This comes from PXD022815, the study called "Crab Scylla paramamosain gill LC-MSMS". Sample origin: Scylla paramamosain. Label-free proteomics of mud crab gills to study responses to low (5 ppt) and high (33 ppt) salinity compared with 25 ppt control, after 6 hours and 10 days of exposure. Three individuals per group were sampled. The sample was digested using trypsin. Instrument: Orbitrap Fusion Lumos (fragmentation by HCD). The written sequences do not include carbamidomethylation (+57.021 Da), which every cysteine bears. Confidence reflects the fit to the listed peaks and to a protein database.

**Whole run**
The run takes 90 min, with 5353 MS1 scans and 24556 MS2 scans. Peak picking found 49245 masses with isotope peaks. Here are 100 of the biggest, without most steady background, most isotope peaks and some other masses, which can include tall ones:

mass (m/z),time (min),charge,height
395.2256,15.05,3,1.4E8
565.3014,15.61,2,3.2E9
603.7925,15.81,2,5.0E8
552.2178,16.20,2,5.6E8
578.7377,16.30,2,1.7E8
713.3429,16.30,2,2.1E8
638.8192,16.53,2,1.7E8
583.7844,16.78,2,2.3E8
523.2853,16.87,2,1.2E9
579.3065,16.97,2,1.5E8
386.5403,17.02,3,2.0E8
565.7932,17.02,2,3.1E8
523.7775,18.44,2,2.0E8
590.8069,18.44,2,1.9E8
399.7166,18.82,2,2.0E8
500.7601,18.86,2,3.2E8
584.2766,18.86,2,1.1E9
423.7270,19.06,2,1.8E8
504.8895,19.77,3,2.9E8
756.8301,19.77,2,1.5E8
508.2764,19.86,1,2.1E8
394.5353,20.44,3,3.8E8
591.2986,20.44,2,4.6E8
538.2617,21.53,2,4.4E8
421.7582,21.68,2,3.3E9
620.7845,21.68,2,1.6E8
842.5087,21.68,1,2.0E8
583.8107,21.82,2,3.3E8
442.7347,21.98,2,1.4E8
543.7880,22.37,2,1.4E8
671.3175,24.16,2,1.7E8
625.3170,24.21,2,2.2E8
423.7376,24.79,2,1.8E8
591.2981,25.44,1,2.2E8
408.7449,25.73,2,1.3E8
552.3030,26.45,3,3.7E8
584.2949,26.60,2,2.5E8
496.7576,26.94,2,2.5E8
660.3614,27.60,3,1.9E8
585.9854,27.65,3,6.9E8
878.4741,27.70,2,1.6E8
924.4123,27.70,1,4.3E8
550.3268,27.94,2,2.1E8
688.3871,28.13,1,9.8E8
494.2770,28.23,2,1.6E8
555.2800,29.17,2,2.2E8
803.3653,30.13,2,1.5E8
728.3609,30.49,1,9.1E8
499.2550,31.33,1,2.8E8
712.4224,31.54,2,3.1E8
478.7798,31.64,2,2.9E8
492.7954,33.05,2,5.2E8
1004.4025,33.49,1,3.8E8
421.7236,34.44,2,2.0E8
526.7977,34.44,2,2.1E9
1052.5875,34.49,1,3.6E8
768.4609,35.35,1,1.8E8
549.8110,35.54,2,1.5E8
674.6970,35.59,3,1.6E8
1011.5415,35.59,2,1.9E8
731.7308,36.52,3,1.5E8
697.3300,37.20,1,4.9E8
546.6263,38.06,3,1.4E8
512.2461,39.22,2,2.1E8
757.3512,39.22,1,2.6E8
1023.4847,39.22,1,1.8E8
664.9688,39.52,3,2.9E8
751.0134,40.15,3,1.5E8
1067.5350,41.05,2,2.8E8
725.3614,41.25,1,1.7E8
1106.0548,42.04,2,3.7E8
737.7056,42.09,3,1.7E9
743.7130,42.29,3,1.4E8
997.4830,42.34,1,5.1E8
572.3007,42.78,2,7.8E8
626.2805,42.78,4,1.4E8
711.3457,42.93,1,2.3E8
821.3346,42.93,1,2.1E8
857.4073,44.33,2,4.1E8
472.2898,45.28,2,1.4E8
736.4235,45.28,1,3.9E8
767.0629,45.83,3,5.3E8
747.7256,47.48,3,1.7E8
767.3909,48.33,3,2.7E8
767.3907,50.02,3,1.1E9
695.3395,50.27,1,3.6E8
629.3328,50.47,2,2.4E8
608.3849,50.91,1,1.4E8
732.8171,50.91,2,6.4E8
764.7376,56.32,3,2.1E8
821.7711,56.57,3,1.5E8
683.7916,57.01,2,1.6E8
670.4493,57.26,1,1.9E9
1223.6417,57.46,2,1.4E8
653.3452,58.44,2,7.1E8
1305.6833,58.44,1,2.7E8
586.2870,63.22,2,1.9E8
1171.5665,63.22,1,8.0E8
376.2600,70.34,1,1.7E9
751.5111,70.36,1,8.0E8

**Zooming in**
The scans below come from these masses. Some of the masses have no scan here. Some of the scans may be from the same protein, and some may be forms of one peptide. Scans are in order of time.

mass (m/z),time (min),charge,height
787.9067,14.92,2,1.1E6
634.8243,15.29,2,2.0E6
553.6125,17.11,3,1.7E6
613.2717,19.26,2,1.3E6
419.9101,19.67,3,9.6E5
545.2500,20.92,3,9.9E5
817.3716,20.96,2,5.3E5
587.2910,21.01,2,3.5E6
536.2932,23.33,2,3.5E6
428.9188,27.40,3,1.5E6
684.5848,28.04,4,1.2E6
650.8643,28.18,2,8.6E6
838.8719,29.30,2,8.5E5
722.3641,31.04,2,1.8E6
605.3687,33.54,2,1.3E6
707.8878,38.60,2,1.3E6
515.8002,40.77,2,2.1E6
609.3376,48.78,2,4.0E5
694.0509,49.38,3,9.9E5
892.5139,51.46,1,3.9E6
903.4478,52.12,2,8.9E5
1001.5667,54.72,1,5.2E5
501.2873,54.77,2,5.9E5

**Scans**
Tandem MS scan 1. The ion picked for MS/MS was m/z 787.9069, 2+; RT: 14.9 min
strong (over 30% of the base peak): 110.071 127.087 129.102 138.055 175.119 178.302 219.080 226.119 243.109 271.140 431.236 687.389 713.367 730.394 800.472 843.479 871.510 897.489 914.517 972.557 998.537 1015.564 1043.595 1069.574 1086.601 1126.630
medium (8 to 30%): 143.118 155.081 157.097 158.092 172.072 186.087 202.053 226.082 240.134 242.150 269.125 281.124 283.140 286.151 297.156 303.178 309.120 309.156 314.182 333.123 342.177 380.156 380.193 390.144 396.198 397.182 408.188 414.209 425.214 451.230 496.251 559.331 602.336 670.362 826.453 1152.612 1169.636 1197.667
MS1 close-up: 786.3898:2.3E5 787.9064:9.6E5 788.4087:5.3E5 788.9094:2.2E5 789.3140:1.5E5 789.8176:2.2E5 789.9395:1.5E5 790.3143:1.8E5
Top hit: VGNAM(ox)ATAIQK(carb)QQR
P(correct): 90%
Other possibilities: none close
Source protein: Peptidase M14 domain-containing protein (O3P69_009880, A0AAW0SN24)
Fragment matches: 129.102 a2, 157.097 b2, 158.092 y1-NH3, 175.119 y1, 243.109 internal GNA, 271.140 b3, 286.151 y2-NH3, 303.178 y2, 314.182 a4, 333.123 internal NAM(ox), 342.177 b4, 390.144 internal GNAM(ox), 414.209 y3-NH3, 425.214 b5-CH4SO, 431.236 y3, 496.251 b6-CH4SO, 602.336 y4, 713.367 y5-NH3, 730.394 y5, 826.453 y6-NH3, 843.479 y6, 897.489 y7-NH3, 914.517 y7, 998.537 y8-NH3, 1015.564 y8, 1069.574 y9-NH3, 1086.601 y9, 1169.636 y10-CH4SO

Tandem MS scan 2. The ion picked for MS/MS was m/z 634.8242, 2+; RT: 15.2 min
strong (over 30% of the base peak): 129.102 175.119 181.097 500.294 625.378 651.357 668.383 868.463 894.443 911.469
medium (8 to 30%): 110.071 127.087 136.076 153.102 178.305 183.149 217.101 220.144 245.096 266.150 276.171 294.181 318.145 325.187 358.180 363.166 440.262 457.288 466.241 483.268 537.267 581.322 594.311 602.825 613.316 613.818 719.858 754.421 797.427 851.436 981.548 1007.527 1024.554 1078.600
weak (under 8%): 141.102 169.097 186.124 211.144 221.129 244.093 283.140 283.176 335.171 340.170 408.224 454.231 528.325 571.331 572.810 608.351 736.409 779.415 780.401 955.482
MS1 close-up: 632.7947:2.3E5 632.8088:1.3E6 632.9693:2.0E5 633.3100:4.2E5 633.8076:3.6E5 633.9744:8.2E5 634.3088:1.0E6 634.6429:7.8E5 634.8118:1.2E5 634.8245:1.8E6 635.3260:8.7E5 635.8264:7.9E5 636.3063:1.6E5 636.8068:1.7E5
Top hit: M(ox)PINEPAPGK(carb)R
P(correct): 80%
Other possibilities: none close
Source protein: 4-hydroxyphenylpyruvate dioxygenase (O3P69_012295, A0AAW0TD98), if the peptide is right
Fragment matches: 175.119 y1, 181.097 b2-CH4SO, 217.101 a2, 245.096 b2, 266.150 internal PAP, 294.181 b3-CH4SO, 325.187 internal PIN, 340.170 b3-H2O, 358.180 b3, 408.224 b4-CH4SO, 454.231 internal PINE, 483.268 y4-NH3, 500.294 y4, 537.267 b5-CH4SO, 571.331 y5, 602.825 parent-CH4SO++, 651.357 y6-NH3, 668.383 y6, 779.415 y7-H2O, 780.401 y7-NH3, 797.427 y7, 894.443 y8-NH3, 911.469 y8, 1007.527 y9-NH3, 1024.554 y9

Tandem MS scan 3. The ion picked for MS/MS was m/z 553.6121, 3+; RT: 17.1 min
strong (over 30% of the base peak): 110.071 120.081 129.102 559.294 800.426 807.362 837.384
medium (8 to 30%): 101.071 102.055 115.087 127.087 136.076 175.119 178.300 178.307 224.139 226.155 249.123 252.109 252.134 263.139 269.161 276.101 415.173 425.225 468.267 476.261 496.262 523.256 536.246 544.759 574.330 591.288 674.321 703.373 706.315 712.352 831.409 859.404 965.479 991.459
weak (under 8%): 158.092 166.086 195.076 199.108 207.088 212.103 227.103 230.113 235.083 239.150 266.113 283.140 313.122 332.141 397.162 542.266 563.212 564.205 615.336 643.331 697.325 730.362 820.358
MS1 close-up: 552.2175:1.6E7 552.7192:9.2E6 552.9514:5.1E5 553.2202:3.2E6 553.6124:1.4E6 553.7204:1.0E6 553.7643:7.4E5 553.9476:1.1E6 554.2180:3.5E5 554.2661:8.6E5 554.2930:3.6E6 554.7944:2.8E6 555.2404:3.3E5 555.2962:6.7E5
Top hit: RGPNAFSEPETQAVR
P(correct): 99%
Other possibilities: none close
Source protein: Peptidase M14 domain-containing protein (O3P69_009880, A0AAW0SN24)
Fragment matches: 101.071 immonium Q, 102.055 immonium E, 120.081 immonium F, 158.092 y1-NH3, 175.119 y1, 283.140 internal PNA, 425.225 b4, 468.267 a5, 496.262 b5, 574.330 y5, 615.336 a6, 643.331 b6, 703.373 y6, 712.352 b7-H2O, 730.362 b7, 800.426 y7, 831.409 a8, 859.404 b8

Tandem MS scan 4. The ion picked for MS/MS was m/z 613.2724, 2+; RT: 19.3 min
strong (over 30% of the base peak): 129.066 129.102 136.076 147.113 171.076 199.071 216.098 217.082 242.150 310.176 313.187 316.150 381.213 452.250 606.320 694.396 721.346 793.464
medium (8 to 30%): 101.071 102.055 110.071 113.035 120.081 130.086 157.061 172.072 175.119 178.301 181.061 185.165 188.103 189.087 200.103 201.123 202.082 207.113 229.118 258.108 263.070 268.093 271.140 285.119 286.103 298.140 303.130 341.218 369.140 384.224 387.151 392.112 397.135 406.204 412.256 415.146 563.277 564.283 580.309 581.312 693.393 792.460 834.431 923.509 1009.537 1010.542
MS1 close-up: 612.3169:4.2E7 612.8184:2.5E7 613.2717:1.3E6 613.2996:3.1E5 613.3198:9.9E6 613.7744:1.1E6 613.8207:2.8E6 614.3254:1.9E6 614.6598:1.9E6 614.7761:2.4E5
Top hit: M(ox)DEIDSIGSSR
P(correct): 90%
Other possibilities: none close
Source protein: 26S proteasome regulatory subunit 8 (O3P69_008052, A0AAW0SZV4)
Fragment matches: 102.055 immonium E, 175.119 y1, 199.071 b2-CH4SO, 263.070 b2, 392.112 b3, 406.204 y4, 606.320 y6, 721.346 y7, 834.431 y8

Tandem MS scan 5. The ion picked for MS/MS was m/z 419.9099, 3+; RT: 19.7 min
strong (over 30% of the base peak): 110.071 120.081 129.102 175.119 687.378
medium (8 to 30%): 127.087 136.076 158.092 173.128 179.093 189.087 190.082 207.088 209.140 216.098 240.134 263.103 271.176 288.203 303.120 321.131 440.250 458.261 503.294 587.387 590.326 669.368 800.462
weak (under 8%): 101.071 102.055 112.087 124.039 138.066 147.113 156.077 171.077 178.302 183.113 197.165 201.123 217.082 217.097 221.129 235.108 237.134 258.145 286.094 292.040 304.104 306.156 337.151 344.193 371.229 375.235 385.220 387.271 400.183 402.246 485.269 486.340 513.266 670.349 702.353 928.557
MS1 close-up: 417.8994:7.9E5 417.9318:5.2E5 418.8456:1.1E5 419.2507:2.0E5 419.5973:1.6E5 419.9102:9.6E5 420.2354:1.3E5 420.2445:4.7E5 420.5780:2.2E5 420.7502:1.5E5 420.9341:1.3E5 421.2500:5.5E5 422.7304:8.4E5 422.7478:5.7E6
Top hit: LSEKLPSTNLR
P(correct): 99%
Other possibilities: none close
Source protein: 4-hydroxyphenylpyruvate dioxygenase (O3P69_012295, A0AAW0TD98)
Fragment matches: 102.055 immonium E, 112.087 immonium R-NH3, 158.092 y1-NH3, 173.128 a2, 175.119 y1, 183.113 b2-H2O, 201.123 b2, 271.176 y2-NH3, 288.203 y2, 344.193 y6++, 371.229 internal EKL, 385.220 y3-NH3, 400.183 internal PSTN, 402.246 y3, 440.250 b4-H2O, 458.261 b4, 503.294 y4, 513.266 internal PSTNL, 590.326 y5, 669.368 y6-H2O, 670.349 y6-NH3, 687.378 y6, 800.462 y7, 928.557 y8

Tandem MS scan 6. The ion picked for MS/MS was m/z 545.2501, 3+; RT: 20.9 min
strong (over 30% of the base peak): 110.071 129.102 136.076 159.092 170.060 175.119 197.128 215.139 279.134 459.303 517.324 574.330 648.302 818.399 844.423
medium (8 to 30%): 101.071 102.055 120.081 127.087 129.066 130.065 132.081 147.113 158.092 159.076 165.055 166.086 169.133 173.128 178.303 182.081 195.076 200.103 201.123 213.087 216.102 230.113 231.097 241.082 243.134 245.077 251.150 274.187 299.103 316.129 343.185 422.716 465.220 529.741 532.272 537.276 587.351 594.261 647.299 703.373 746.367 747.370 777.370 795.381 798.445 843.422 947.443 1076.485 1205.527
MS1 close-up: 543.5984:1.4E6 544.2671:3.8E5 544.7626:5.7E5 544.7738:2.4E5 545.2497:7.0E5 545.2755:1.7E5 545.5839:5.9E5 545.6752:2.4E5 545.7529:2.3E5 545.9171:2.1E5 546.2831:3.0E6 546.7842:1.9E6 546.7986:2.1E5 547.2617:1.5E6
Top hit: EIWEEEDEDGKVR
P(correct): 99%
Other possibilities: none close
Source protein: 4-hydroxyphenylpyruvate dioxygenase (O3P69_012295, A0AAW0TD98)
Fragment matches: 102.055 a1, 158.092 y1-NH3, 159.092 immonium W, 175.119 y1, 215.139 a2, 243.134 b2, 274.187 y2, 343.185 y6-H2O++, 459.303 y4, 465.220 y8-H2O++, 529.741 y9-H2O++, 574.330 y5, 594.261 y10-H2O++, 703.373 y6, 818.399 y7, 947.443 y8, 1076.485 y9, 1205.527 y10

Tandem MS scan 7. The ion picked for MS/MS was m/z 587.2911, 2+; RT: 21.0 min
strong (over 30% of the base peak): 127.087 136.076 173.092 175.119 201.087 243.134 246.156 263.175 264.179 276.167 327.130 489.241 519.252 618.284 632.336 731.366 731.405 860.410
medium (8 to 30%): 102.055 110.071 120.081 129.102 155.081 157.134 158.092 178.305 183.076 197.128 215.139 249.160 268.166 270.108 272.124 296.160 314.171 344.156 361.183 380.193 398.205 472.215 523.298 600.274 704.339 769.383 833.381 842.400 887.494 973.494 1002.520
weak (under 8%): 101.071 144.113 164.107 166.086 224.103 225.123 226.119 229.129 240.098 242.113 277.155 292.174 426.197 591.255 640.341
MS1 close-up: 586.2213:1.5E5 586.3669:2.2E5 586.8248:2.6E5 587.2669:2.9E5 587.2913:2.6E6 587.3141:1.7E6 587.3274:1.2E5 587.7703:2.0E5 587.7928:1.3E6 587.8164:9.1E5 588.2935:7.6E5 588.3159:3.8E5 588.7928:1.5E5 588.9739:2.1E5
Top hit: EAIELEQDAR
P(correct): 99%
Other possibilities: none close
Source protein: 4-hydroxyphenylpyruvate dioxygenase (O3P69_012295, A0AAW0TD98)
Fragment matches: 101.071 immonium Q, 102.055 a1, 158.092 y1-NH3, 173.092 a2, 175.119 y1, 183.076 b2-H2O, 201.087 b2, 215.139 internal IE-CO, 225.123 internal IE-H2O, 229.129 y2-NH3, 243.134 internal IE, 246.156 y2, 296.160 b3-H2O, 314.171 b3, 344.156 y3-NH3, 361.183 y3, 472.215 y4-NH3, 489.241 y4, 600.274 y5-H2O, 618.284 y5, 731.366 y6, 842.400 y7-H2O, 860.410 y7, 973.494 y8

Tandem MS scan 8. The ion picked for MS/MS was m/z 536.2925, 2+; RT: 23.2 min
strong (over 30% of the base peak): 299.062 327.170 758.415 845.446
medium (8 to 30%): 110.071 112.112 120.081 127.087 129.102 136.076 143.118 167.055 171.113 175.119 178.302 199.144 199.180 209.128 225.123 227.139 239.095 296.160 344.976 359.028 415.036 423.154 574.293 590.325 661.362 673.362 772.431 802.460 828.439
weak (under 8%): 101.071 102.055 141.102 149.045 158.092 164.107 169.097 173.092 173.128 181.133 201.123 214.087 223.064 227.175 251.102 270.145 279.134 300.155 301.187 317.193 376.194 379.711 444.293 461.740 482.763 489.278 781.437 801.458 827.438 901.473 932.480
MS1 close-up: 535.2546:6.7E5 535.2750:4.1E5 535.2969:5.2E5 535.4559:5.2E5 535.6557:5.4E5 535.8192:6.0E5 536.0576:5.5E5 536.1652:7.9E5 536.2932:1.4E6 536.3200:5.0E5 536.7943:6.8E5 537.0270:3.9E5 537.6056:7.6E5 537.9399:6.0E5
Top hit: GLEVVQEAAR
P(correct): 90%
Other possibilities: none close
Source protein: Uncharacterized protein (O3P69_004628, A0AAW0UEG9)
Fragment matches: 101.071 immonium Q, 102.055 immonium E, 143.118 a2, 158.092 y1-NH3, 171.113 b2, 175.119 y1, 279.134 y5-NH3++, 300.155 b3, 317.193 y3, 574.293 y5, 673.362 y6, 772.431 y7, 901.473 y8

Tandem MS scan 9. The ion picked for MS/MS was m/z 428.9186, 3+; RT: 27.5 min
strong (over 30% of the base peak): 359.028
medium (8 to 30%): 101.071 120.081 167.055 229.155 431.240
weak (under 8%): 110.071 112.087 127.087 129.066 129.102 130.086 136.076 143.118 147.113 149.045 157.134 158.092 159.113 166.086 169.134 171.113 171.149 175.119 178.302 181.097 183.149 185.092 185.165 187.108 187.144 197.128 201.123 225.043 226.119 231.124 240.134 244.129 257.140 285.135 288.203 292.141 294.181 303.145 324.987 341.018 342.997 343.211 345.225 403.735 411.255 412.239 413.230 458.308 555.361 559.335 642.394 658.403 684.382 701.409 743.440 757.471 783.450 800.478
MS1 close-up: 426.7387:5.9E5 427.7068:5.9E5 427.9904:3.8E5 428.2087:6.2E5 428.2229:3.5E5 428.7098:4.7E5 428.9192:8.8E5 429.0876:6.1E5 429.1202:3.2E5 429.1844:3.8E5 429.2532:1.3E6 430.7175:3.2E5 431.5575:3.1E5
Top hit: GALGSVVVK(carb)HFK
P(correct): 50%
Other possibilities: none close
Source protein: Dihydropteridine reductase (O3P69_005204, A0AAW0UAF1), if the peptide is right
Fragment matches: 101.071 a2, 110.071 immonium H, 120.081 immonium F, 129.066 b2, 129.102 y1-H2O, 130.086 y1-NH3, 147.113 y1, 294.181 y2, 413.230 y3-H2O, 431.240 y3, 684.382 y5-NH3, 701.409 y5, 783.450 y6-NH3, 800.478 y6

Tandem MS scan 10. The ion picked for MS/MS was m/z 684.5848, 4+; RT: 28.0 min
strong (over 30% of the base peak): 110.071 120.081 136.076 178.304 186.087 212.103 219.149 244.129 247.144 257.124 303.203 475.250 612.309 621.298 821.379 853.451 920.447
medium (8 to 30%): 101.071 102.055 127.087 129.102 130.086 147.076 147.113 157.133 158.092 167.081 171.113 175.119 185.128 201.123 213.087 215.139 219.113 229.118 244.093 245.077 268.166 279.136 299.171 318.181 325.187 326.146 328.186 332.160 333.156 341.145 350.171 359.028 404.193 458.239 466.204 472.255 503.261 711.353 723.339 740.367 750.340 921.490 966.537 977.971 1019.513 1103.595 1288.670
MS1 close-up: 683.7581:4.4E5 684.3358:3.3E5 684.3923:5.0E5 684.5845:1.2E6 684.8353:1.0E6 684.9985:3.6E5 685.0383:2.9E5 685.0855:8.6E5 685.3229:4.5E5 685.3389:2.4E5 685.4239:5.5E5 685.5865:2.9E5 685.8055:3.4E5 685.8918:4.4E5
Top hit: VFANALTPNNEEM(ox)GQHLIQHGDGVK
P(correct): 98%
Other possibilities: none close
Source protein: 4-hydroxyphenylpyruvate dioxygenase (O3P69_012295, A0AAW0TD98)
Fragment matches: 101.071 immonium Q, 102.055 immonium E, 110.071 immonium H, 120.081 immonium F, 129.102 y1-H2O, 130.086 y1-NH3, 147.113 y1, 219.149 a2, 247.144 b2, 257.124 internal ANA, 299.171 internal NAL, 303.203 y3, 318.181 b3, 326.146 internal PNN, 333.156 internal FAN, 404.193 internal FANA, 475.250 y5, 503.261 b5, 612.309 y6, 723.339 y7-NH3, 740.367 y7, 853.451 y8, 966.537 y9, 1103.595 y10, 1288.670 y12

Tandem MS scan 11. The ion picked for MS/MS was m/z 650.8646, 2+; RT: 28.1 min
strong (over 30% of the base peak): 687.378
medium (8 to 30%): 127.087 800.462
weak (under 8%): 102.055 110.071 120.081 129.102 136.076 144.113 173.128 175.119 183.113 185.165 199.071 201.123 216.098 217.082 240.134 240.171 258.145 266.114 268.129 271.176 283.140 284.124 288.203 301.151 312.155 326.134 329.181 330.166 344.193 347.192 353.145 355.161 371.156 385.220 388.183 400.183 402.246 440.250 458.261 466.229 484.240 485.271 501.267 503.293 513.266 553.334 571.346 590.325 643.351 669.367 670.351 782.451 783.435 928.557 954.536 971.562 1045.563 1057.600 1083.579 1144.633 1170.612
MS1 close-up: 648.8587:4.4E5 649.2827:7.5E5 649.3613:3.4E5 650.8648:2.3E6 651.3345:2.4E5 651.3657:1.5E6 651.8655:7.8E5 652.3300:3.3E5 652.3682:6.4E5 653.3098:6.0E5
Compared with scan 5, this peptide measures about 43.01 Da heavier. Recurring here: that scan's y1, y2, y3, y4, y5, y6, y6++ and y7. Shifted by that mass: that scan's b4 to 501.267, y8 to 971.562.
Top hit: LSEK(carb)LPSTNLR
P(correct): 90%
Other possibilities: none close
Source protein: 4-hydroxyphenylpyruvate dioxygenase (O3P69_012295, A0AAW0TD98)
Fragment matches: 102.055 immonium E, 173.128 a2, 175.119 y1, 183.113 b2-H2O, 199.071 internal SE-H2O, 201.123 b2, 216.098 internal TN, 217.082 internal SE, 271.176 y2-NH3, 283.140 internal EK(carb)-H2O, 288.203 y2, 301.151 internal EK(carb), 312.155 b3-H2O, 329.181 internal TNL, 330.166 b3, 344.193 y6++, 385.220 y3-NH3, 388.183 internal SEK(carb), 400.183 internal PSTN, 402.246 y3, 484.240 b4-NH3, 501.267 b4, 503.293 y4, 513.266 internal PSTNL, 590.325 y5, 669.367 y6-H2O, 670.351 y6-NH3, 687.378 y6, 782.451 y7-H2O, 783.435 y7-NH3, 800.462 y7, 954.536 y8-NH3, 971.562 y8, 1083.579 y9-NH3, 1170.612 y10-NH3

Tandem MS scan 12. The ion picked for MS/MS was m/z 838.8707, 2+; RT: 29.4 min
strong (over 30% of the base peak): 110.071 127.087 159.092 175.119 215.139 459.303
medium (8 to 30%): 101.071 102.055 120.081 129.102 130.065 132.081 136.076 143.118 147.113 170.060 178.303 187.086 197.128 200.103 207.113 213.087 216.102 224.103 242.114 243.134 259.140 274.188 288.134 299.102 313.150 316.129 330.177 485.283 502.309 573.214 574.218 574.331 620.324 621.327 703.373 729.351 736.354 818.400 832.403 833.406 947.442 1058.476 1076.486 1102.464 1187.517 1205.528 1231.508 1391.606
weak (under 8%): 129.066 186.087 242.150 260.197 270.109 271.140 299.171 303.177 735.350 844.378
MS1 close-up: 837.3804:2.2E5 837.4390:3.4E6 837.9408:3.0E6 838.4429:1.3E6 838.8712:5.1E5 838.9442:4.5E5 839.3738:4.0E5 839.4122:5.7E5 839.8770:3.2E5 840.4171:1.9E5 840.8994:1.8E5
Top hit: unassigned

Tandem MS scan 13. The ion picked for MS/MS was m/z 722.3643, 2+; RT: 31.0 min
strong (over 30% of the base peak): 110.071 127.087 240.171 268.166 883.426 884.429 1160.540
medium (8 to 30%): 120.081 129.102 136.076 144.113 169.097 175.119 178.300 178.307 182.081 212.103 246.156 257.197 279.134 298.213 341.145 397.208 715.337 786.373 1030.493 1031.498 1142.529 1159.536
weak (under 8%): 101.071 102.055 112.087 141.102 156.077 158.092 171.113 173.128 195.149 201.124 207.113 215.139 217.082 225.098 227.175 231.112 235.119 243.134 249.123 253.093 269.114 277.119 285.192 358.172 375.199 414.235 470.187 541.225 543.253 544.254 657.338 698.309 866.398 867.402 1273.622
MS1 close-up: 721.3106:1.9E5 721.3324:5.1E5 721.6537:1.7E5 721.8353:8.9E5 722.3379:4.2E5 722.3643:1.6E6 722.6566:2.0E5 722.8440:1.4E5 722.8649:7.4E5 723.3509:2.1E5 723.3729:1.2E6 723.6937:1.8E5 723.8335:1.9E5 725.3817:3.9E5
Top hit: K(carb)IEFPAPNEEAR
P(correct): 65%
Other possibilities: (carb)-KIEFPAPNEEAR 5%
Positional isomers that this scan does not fully resolve.
Source protein: 26S proteasome regulatory subunit 8 (O3P69_008052, A0AAW0SZV4), if the peptide is right
Fragment matches (best match): 102.055 immonium E, 112.087 immonium R-NH3, 120.081 immonium F, 144.113 a1, 158.092 y1-NH3, 175.119 y1, 246.156 y2, 257.197 a2, 268.166 b2-NH3, 285.192 b2, 341.145 internal PNE, 358.172 y6++, 375.199 y3, 397.208 b3-NH3, 414.235 b3, 470.187 internal PNEE, 541.225 internal PNEEA, 698.309 y6-NH3, 715.337 y6, 786.373 y7, 866.398 y8-NH3, 883.426 y8, 1030.493 y9, 1159.536 y10

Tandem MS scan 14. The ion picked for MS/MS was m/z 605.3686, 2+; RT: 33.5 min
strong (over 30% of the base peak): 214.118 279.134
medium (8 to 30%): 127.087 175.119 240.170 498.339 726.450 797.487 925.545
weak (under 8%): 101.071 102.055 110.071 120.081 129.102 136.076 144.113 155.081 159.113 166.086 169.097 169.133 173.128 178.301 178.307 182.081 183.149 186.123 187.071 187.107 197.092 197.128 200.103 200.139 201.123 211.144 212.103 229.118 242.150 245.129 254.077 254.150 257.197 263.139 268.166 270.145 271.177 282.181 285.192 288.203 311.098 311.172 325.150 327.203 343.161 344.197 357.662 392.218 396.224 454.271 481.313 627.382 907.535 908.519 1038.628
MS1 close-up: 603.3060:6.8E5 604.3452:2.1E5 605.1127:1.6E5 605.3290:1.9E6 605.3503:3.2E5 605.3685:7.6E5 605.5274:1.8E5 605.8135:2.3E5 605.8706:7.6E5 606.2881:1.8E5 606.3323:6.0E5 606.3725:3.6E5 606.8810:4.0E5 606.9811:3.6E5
Top hit: K(carb)IQAVEPILR
P(correct): 80%
Other possibilities: (carb)-KIQAVEPILR 10%
Positional isomers that this scan does not fully resolve.
Source protein: Peptidase M14 domain-containing protein (O3P69_009880, A0AAW0SN24)
Fragment matches (best match): 101.071 immonium Q, 102.055 immonium E, 144.113 a1, 175.119 y1, 257.197 a2, 268.166 b2-NH3, 271.177 y2-NH3, 285.192 b2, 288.203 y2, 396.224 b3-NH3, 454.271 y8-H2O++, 481.313 y4-NH3, 498.339 y4, 627.382 y5, 726.450 y6, 797.487 y7, 907.535 y8-H2O, 908.519 y8-NH3, 925.545 y8, 1038.628 y9

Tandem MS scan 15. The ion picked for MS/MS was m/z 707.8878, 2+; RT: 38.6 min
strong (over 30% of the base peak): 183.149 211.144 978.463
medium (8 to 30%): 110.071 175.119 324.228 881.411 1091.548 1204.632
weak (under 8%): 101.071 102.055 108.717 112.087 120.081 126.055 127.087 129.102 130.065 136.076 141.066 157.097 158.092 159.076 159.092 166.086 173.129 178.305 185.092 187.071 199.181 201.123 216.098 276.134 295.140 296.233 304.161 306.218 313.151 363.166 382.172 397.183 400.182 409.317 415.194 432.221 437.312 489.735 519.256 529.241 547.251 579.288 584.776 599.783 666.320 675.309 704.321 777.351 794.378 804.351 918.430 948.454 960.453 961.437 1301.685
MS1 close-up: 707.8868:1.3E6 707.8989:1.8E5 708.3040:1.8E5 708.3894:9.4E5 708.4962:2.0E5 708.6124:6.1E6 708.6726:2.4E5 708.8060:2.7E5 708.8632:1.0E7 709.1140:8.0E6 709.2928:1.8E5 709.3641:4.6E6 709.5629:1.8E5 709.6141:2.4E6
Top hit: IPIIPSQSFQER
P(correct): 99%
Other possibilities: none close
Source protein: glutamate dehydrogenase [NAD(P)(+)] (GDH, A0A0B5CZE6)
Fragment matches: 101.071 immonium Q, 102.055 immonium E, 112.087 immonium R-NH3, 120.081 immonium F, 157.097 internal PS-CO, 158.092 y1-NH3, 175.119 y1, 183.149 a2, 185.092 internal PS, 211.144 b2, 216.098 internal SQ, 276.134 internal FQ, 295.140 internal PSQ-H2O, 296.233 a3, 304.161 y2, 306.218 b3-H2O, 313.151 internal PSQ, 324.228 b3, 363.166 internal QSF, 400.182 internal PSQS, 409.317 a4, 415.194 y3-NH3, 432.221 y3, 437.312 b4, 489.735 y8++, 547.251 internal PSQSF, 579.288 y4, 666.320 y5, 675.309 internal PSQSFQ, 777.351 y6-NH3, 794.378 y6, 881.411 y7, 960.453 y8-H2O, 961.437 y8-NH3, 978.463 y8, 1091.548 y9, 1204.632 y10, 1301.685 y11

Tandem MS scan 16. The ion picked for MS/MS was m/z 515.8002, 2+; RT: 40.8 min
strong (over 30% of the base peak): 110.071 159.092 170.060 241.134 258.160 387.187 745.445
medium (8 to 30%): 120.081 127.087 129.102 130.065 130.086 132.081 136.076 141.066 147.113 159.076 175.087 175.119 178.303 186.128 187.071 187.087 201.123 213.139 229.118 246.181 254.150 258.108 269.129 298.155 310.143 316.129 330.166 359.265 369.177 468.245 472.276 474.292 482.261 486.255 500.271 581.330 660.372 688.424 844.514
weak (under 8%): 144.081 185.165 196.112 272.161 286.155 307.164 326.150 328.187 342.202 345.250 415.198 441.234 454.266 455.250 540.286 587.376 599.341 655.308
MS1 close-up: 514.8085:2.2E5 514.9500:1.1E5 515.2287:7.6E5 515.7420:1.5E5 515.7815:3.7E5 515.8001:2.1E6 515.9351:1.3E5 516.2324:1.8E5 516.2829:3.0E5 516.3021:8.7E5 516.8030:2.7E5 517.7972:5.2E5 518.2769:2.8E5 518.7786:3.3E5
Top hit: WVGTIDLVK
P(correct): 99%
Other possibilities: none close
Source protein: Dihydropteridine reductase (O3P69_005204, A0AAW0UAF1)
Fragment matches: 129.102 y1-H2O, 130.086 y1-NH3, 147.113 y1, 159.092 immonium W, 246.181 y2, 254.150 internal GTI-H2O, 258.160 a2, 272.161 internal GTI, 286.155 b2, 328.187 internal DLV, 330.166 internal TID, 342.202 internal IDL, 359.265 y3, 387.187 internal GTID, 474.292 y4, 587.376 y5, 688.424 y6, 745.445 y7, 844.514 y8

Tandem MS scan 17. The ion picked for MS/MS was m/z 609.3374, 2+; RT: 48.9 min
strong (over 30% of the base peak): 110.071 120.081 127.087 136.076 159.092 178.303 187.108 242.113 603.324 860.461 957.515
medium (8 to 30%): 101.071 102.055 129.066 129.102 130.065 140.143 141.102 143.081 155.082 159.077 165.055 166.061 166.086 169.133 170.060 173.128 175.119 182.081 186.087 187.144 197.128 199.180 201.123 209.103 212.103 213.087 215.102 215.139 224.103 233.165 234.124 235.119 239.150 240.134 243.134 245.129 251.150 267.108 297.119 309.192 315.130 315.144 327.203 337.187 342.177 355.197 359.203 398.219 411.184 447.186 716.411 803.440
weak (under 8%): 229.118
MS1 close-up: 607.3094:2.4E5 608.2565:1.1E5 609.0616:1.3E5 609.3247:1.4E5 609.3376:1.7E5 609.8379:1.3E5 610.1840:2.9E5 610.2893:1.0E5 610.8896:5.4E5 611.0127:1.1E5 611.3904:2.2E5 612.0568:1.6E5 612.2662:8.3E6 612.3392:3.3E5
Top hit: IFPGSLPFPSR
P(correct): 99%
Other possibilities: none close
Source protein: a variant or close relative of Transmembrane protein (O3P69_012646, A0AAW0SBZ8)
Fragment matches: 120.081 immonium F, 175.119 y1, 224.103 internal PGS-H2O, 233.165 a2, 242.113 internal PGS, 342.177 y3-NH3, 355.197 internal PGSL, 359.203 y3, 603.324 y5, 716.411 y6, 803.440 y7, 860.461 y8, 957.515 y9

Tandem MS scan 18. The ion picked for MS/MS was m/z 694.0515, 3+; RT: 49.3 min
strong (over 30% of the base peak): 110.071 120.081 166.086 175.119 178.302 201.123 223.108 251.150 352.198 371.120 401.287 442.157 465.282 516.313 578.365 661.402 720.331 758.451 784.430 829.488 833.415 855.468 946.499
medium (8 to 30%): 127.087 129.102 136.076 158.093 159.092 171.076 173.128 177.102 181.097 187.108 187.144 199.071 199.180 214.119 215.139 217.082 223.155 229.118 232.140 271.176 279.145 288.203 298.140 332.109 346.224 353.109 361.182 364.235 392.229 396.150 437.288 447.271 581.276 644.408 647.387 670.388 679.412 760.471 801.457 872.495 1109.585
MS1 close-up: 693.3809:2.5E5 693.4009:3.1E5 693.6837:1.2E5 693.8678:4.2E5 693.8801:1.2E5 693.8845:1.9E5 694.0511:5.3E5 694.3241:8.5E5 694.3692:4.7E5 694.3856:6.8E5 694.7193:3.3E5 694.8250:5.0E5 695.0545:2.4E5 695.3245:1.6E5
Top hit: TIHLITVTDDVANK(carb)DILR
P(correct): 90%
Other possibilities: none close
Source protein: Peptidase M14 domain-containing protein (O3P69_009880, A0AAW0SN24)
Fragment matches: 110.071 immonium H, 158.093 y1-NH3, 173.128 internal TV-CO, 175.119 y1, 187.144 a2, 199.071 internal TD-H2O, 201.123 internal TV, 215.139 b2, 217.082 internal TD, 223.155 internal IH-CO, 229.118 internal DI, 251.150 internal IH, 271.176 y2-NH3, 288.203 y2, 332.109 internal TDD, 352.198 b3, 364.235 internal IHL, 392.229 y6-H2O++, 401.287 y3, 437.288 a4, 447.271 b4-H2O, 465.282 b4, 516.313 y4, 578.365 b5, 661.402 b6-H2O, 670.388 y5-NH3, 679.412 b6, 760.471 b7-H2O, 784.430 y6-NH3, 801.457 y6, 855.468 y7-NH3, 872.495 y7, 1109.585 b10

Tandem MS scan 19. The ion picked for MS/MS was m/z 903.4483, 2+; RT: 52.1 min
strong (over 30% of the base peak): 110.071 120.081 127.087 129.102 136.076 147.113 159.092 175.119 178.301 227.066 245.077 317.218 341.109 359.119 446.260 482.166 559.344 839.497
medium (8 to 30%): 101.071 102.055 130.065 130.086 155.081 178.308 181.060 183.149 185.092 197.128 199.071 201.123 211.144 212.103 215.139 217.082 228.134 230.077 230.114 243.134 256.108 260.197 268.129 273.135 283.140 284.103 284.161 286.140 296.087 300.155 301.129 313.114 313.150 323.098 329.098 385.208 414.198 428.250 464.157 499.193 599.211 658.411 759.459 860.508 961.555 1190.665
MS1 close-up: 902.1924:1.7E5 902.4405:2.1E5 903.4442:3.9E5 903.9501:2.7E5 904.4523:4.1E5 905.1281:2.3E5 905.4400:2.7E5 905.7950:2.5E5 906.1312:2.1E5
Top hit: EDNWATQTTTVIEGLK
P(correct): 99%
Other possibilities: none close
Source protein: Dihydropteridine reductase (O3P69_005204, A0AAW0UAF1)
Fragment matches: 101.071 immonium Q, 102.055 a1, 129.102 y1-H2O, 130.086 y1-NH3, 147.113 y1, 159.092 immonium W, 217.082 a2, 227.066 b2-H2O, 245.077 b2, 260.197 y2, 300.155 internal IEG, 317.218 y3, 341.109 b3-H2O, 359.119 b3, 428.250 y4-H2O, 446.260 y4, 559.344 y5, 599.211 b5-NH3, 658.411 y6, 759.459 y7, 860.508 y8, 961.555 y9, 1190.665 y11

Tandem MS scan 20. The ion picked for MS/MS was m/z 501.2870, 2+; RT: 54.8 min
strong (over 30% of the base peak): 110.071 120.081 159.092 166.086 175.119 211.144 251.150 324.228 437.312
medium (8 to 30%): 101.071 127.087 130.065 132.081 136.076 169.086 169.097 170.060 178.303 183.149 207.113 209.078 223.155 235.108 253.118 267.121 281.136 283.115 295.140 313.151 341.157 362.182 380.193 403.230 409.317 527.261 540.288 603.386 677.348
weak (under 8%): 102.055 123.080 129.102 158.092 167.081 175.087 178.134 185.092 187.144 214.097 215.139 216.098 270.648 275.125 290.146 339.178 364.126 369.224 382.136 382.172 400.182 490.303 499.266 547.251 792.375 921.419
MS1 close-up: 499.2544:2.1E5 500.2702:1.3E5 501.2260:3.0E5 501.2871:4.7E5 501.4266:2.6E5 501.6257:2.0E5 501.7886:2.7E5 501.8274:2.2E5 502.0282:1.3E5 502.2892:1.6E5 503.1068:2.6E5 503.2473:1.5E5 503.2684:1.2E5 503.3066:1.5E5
Compared with scan 15, the neutral mass is about 413.20 Da lighter. Recurring here: scan 15's b2, b3 and b4. Moved by the same mass: scan 15's y4 to 166.086 (y1 here), y5 to 253.118 (y2 here).
Top hit: IPIIPSQSF
P(correct): 99%
Other possibilities: none close
Source protein: glutamate dehydrogenase [NAD(P)(+)] (GDH, A0A0B5CZE6)
Fragment matches: 101.071 immonium Q, 120.081 immonium F, 166.086 y1, 183.149 a2, 211.144 b2, 235.108 y2-H2O, 253.118 y2, 295.140 internal PSQ-H2O, 313.151 internal PSQ, 324.228 b3, 400.182 internal PSQS, 409.317 a4, 437.312 b4, 547.251 y5-H2O, 603.386 b6-H2O

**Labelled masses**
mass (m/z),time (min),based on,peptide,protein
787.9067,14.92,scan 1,VGNAM(ox)ATAIQK(carb)QQR,Peptidase M14 domain-containing protein (A0AAW0SN24)
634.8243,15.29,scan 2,M(ox)PINEPAPGK(carb)R (uncertain),"4-hydroxyphenylpyruvate dioxygenase (A0AAW0TD98), if the peptide is right"
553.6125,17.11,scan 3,RGPNAFSEPETQAVR,Peptidase M14 domain-containing protein (A0AAW0SN24)
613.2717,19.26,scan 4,M(ox)DEIDSIGSSR,26S proteasome regulatory subunit 8 (A0AAW0SZV4)
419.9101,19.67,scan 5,LSEKLPSTNLR,4-hydroxyphenylpyruvate dioxygenase (A0AAW0TD98)
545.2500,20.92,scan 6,EIWEEEDEDGKVR,4-hydroxyphenylpyruvate dioxygenase (A0AAW0TD98)
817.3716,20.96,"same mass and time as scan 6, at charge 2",EIWEEEDEDGKVR,4-hydroxyphenylpyruvate dioxygenase (A0AAW0TD98)
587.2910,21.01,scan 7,EAIELEQDAR,4-hydroxyphenylpyruvate dioxygenase (A0AAW0TD98)
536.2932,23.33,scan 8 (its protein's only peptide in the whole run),GLEVVQEAAR,Uncharacterized protein (A0AAW0UEG9) (rests on one peptide)
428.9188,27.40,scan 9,GALGSVVVK(carb)HFK (only a guess),"Dihydropteridine reductase (A0AAW0UAF1), if the peptide is right"
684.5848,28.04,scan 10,VFANALTPNNEEM(ox)GQHLIQHGDGVK,4-hydroxyphenylpyruvate dioxygenase (A0AAW0TD98)
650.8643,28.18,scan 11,LSEK(carb)LPSTNLR,4-hydroxyphenylpyruvate dioxygenase (A0AAW0TD98)
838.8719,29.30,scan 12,unknown,-
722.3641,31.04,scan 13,K(carb)IEFPAPNEEAR (uncertain),"26S proteasome regulatory subunit 8 (A0AAW0SZV4), if the peptide is right"
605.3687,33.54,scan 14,K(carb)IQAVEPILR (site uncertain),Peptidase M14 domain-containing protein (A0AAW0SN24)
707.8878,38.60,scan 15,IPIIPSQSFQER,GDH
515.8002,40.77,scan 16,WVGTIDLVK,Dihydropteridine reductase (A0AAW0UAF1)
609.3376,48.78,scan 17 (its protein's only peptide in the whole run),IFPGSLPFPSR,a variant or close relative of Transmembrane protein (A0AAW0SBZ8) (rests on one peptide)
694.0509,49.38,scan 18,TIHLITVTDDVANK(carb)DILR,Peptidase M14 domain-containing protein (A0AAW0SN24)
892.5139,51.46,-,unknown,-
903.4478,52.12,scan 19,EDNWATQTTTVIEGLK,Dihydropteridine reductase (A0AAW0UAF1)
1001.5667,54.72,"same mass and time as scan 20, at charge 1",IPIIPSQSF,GDH
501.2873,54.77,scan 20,IPIIPSQSF,GDH

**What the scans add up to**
- Scans 1, 3, 14 and 18: 4 peptides of Peptidase M14 domain-containing protein (O3P69_009880, A0AAW0SN24). These scans cover residues 111-120, 168-185, 286-300 and 344-357 of its 785 residues.
- Scans 5, 6, 7, 10 and 11: 4 peptides of 4-hydroxyphenylpyruvate dioxygenase (O3P69_012295, A0AAW0TD98). These scans cover residues 70-94, 120-132, 170-180 and 370-379 of its 382 residues. Scan 2 may belong here too.
- Scans 15 and 20: 2 peptides of glutamate dehydrogenase [NAD(P)(+)] (GDH, A0A0B5CZE6). These scans cover residues 480-491 of its 553 residues.
- Scans 16 and 19: 2 peptides of Dihydropteridine reductase (O3P69_005204, A0AAW0UAF1). These scans cover residues 60-68 and 81-96 of its 267 residues. Scan 9 may belong here too.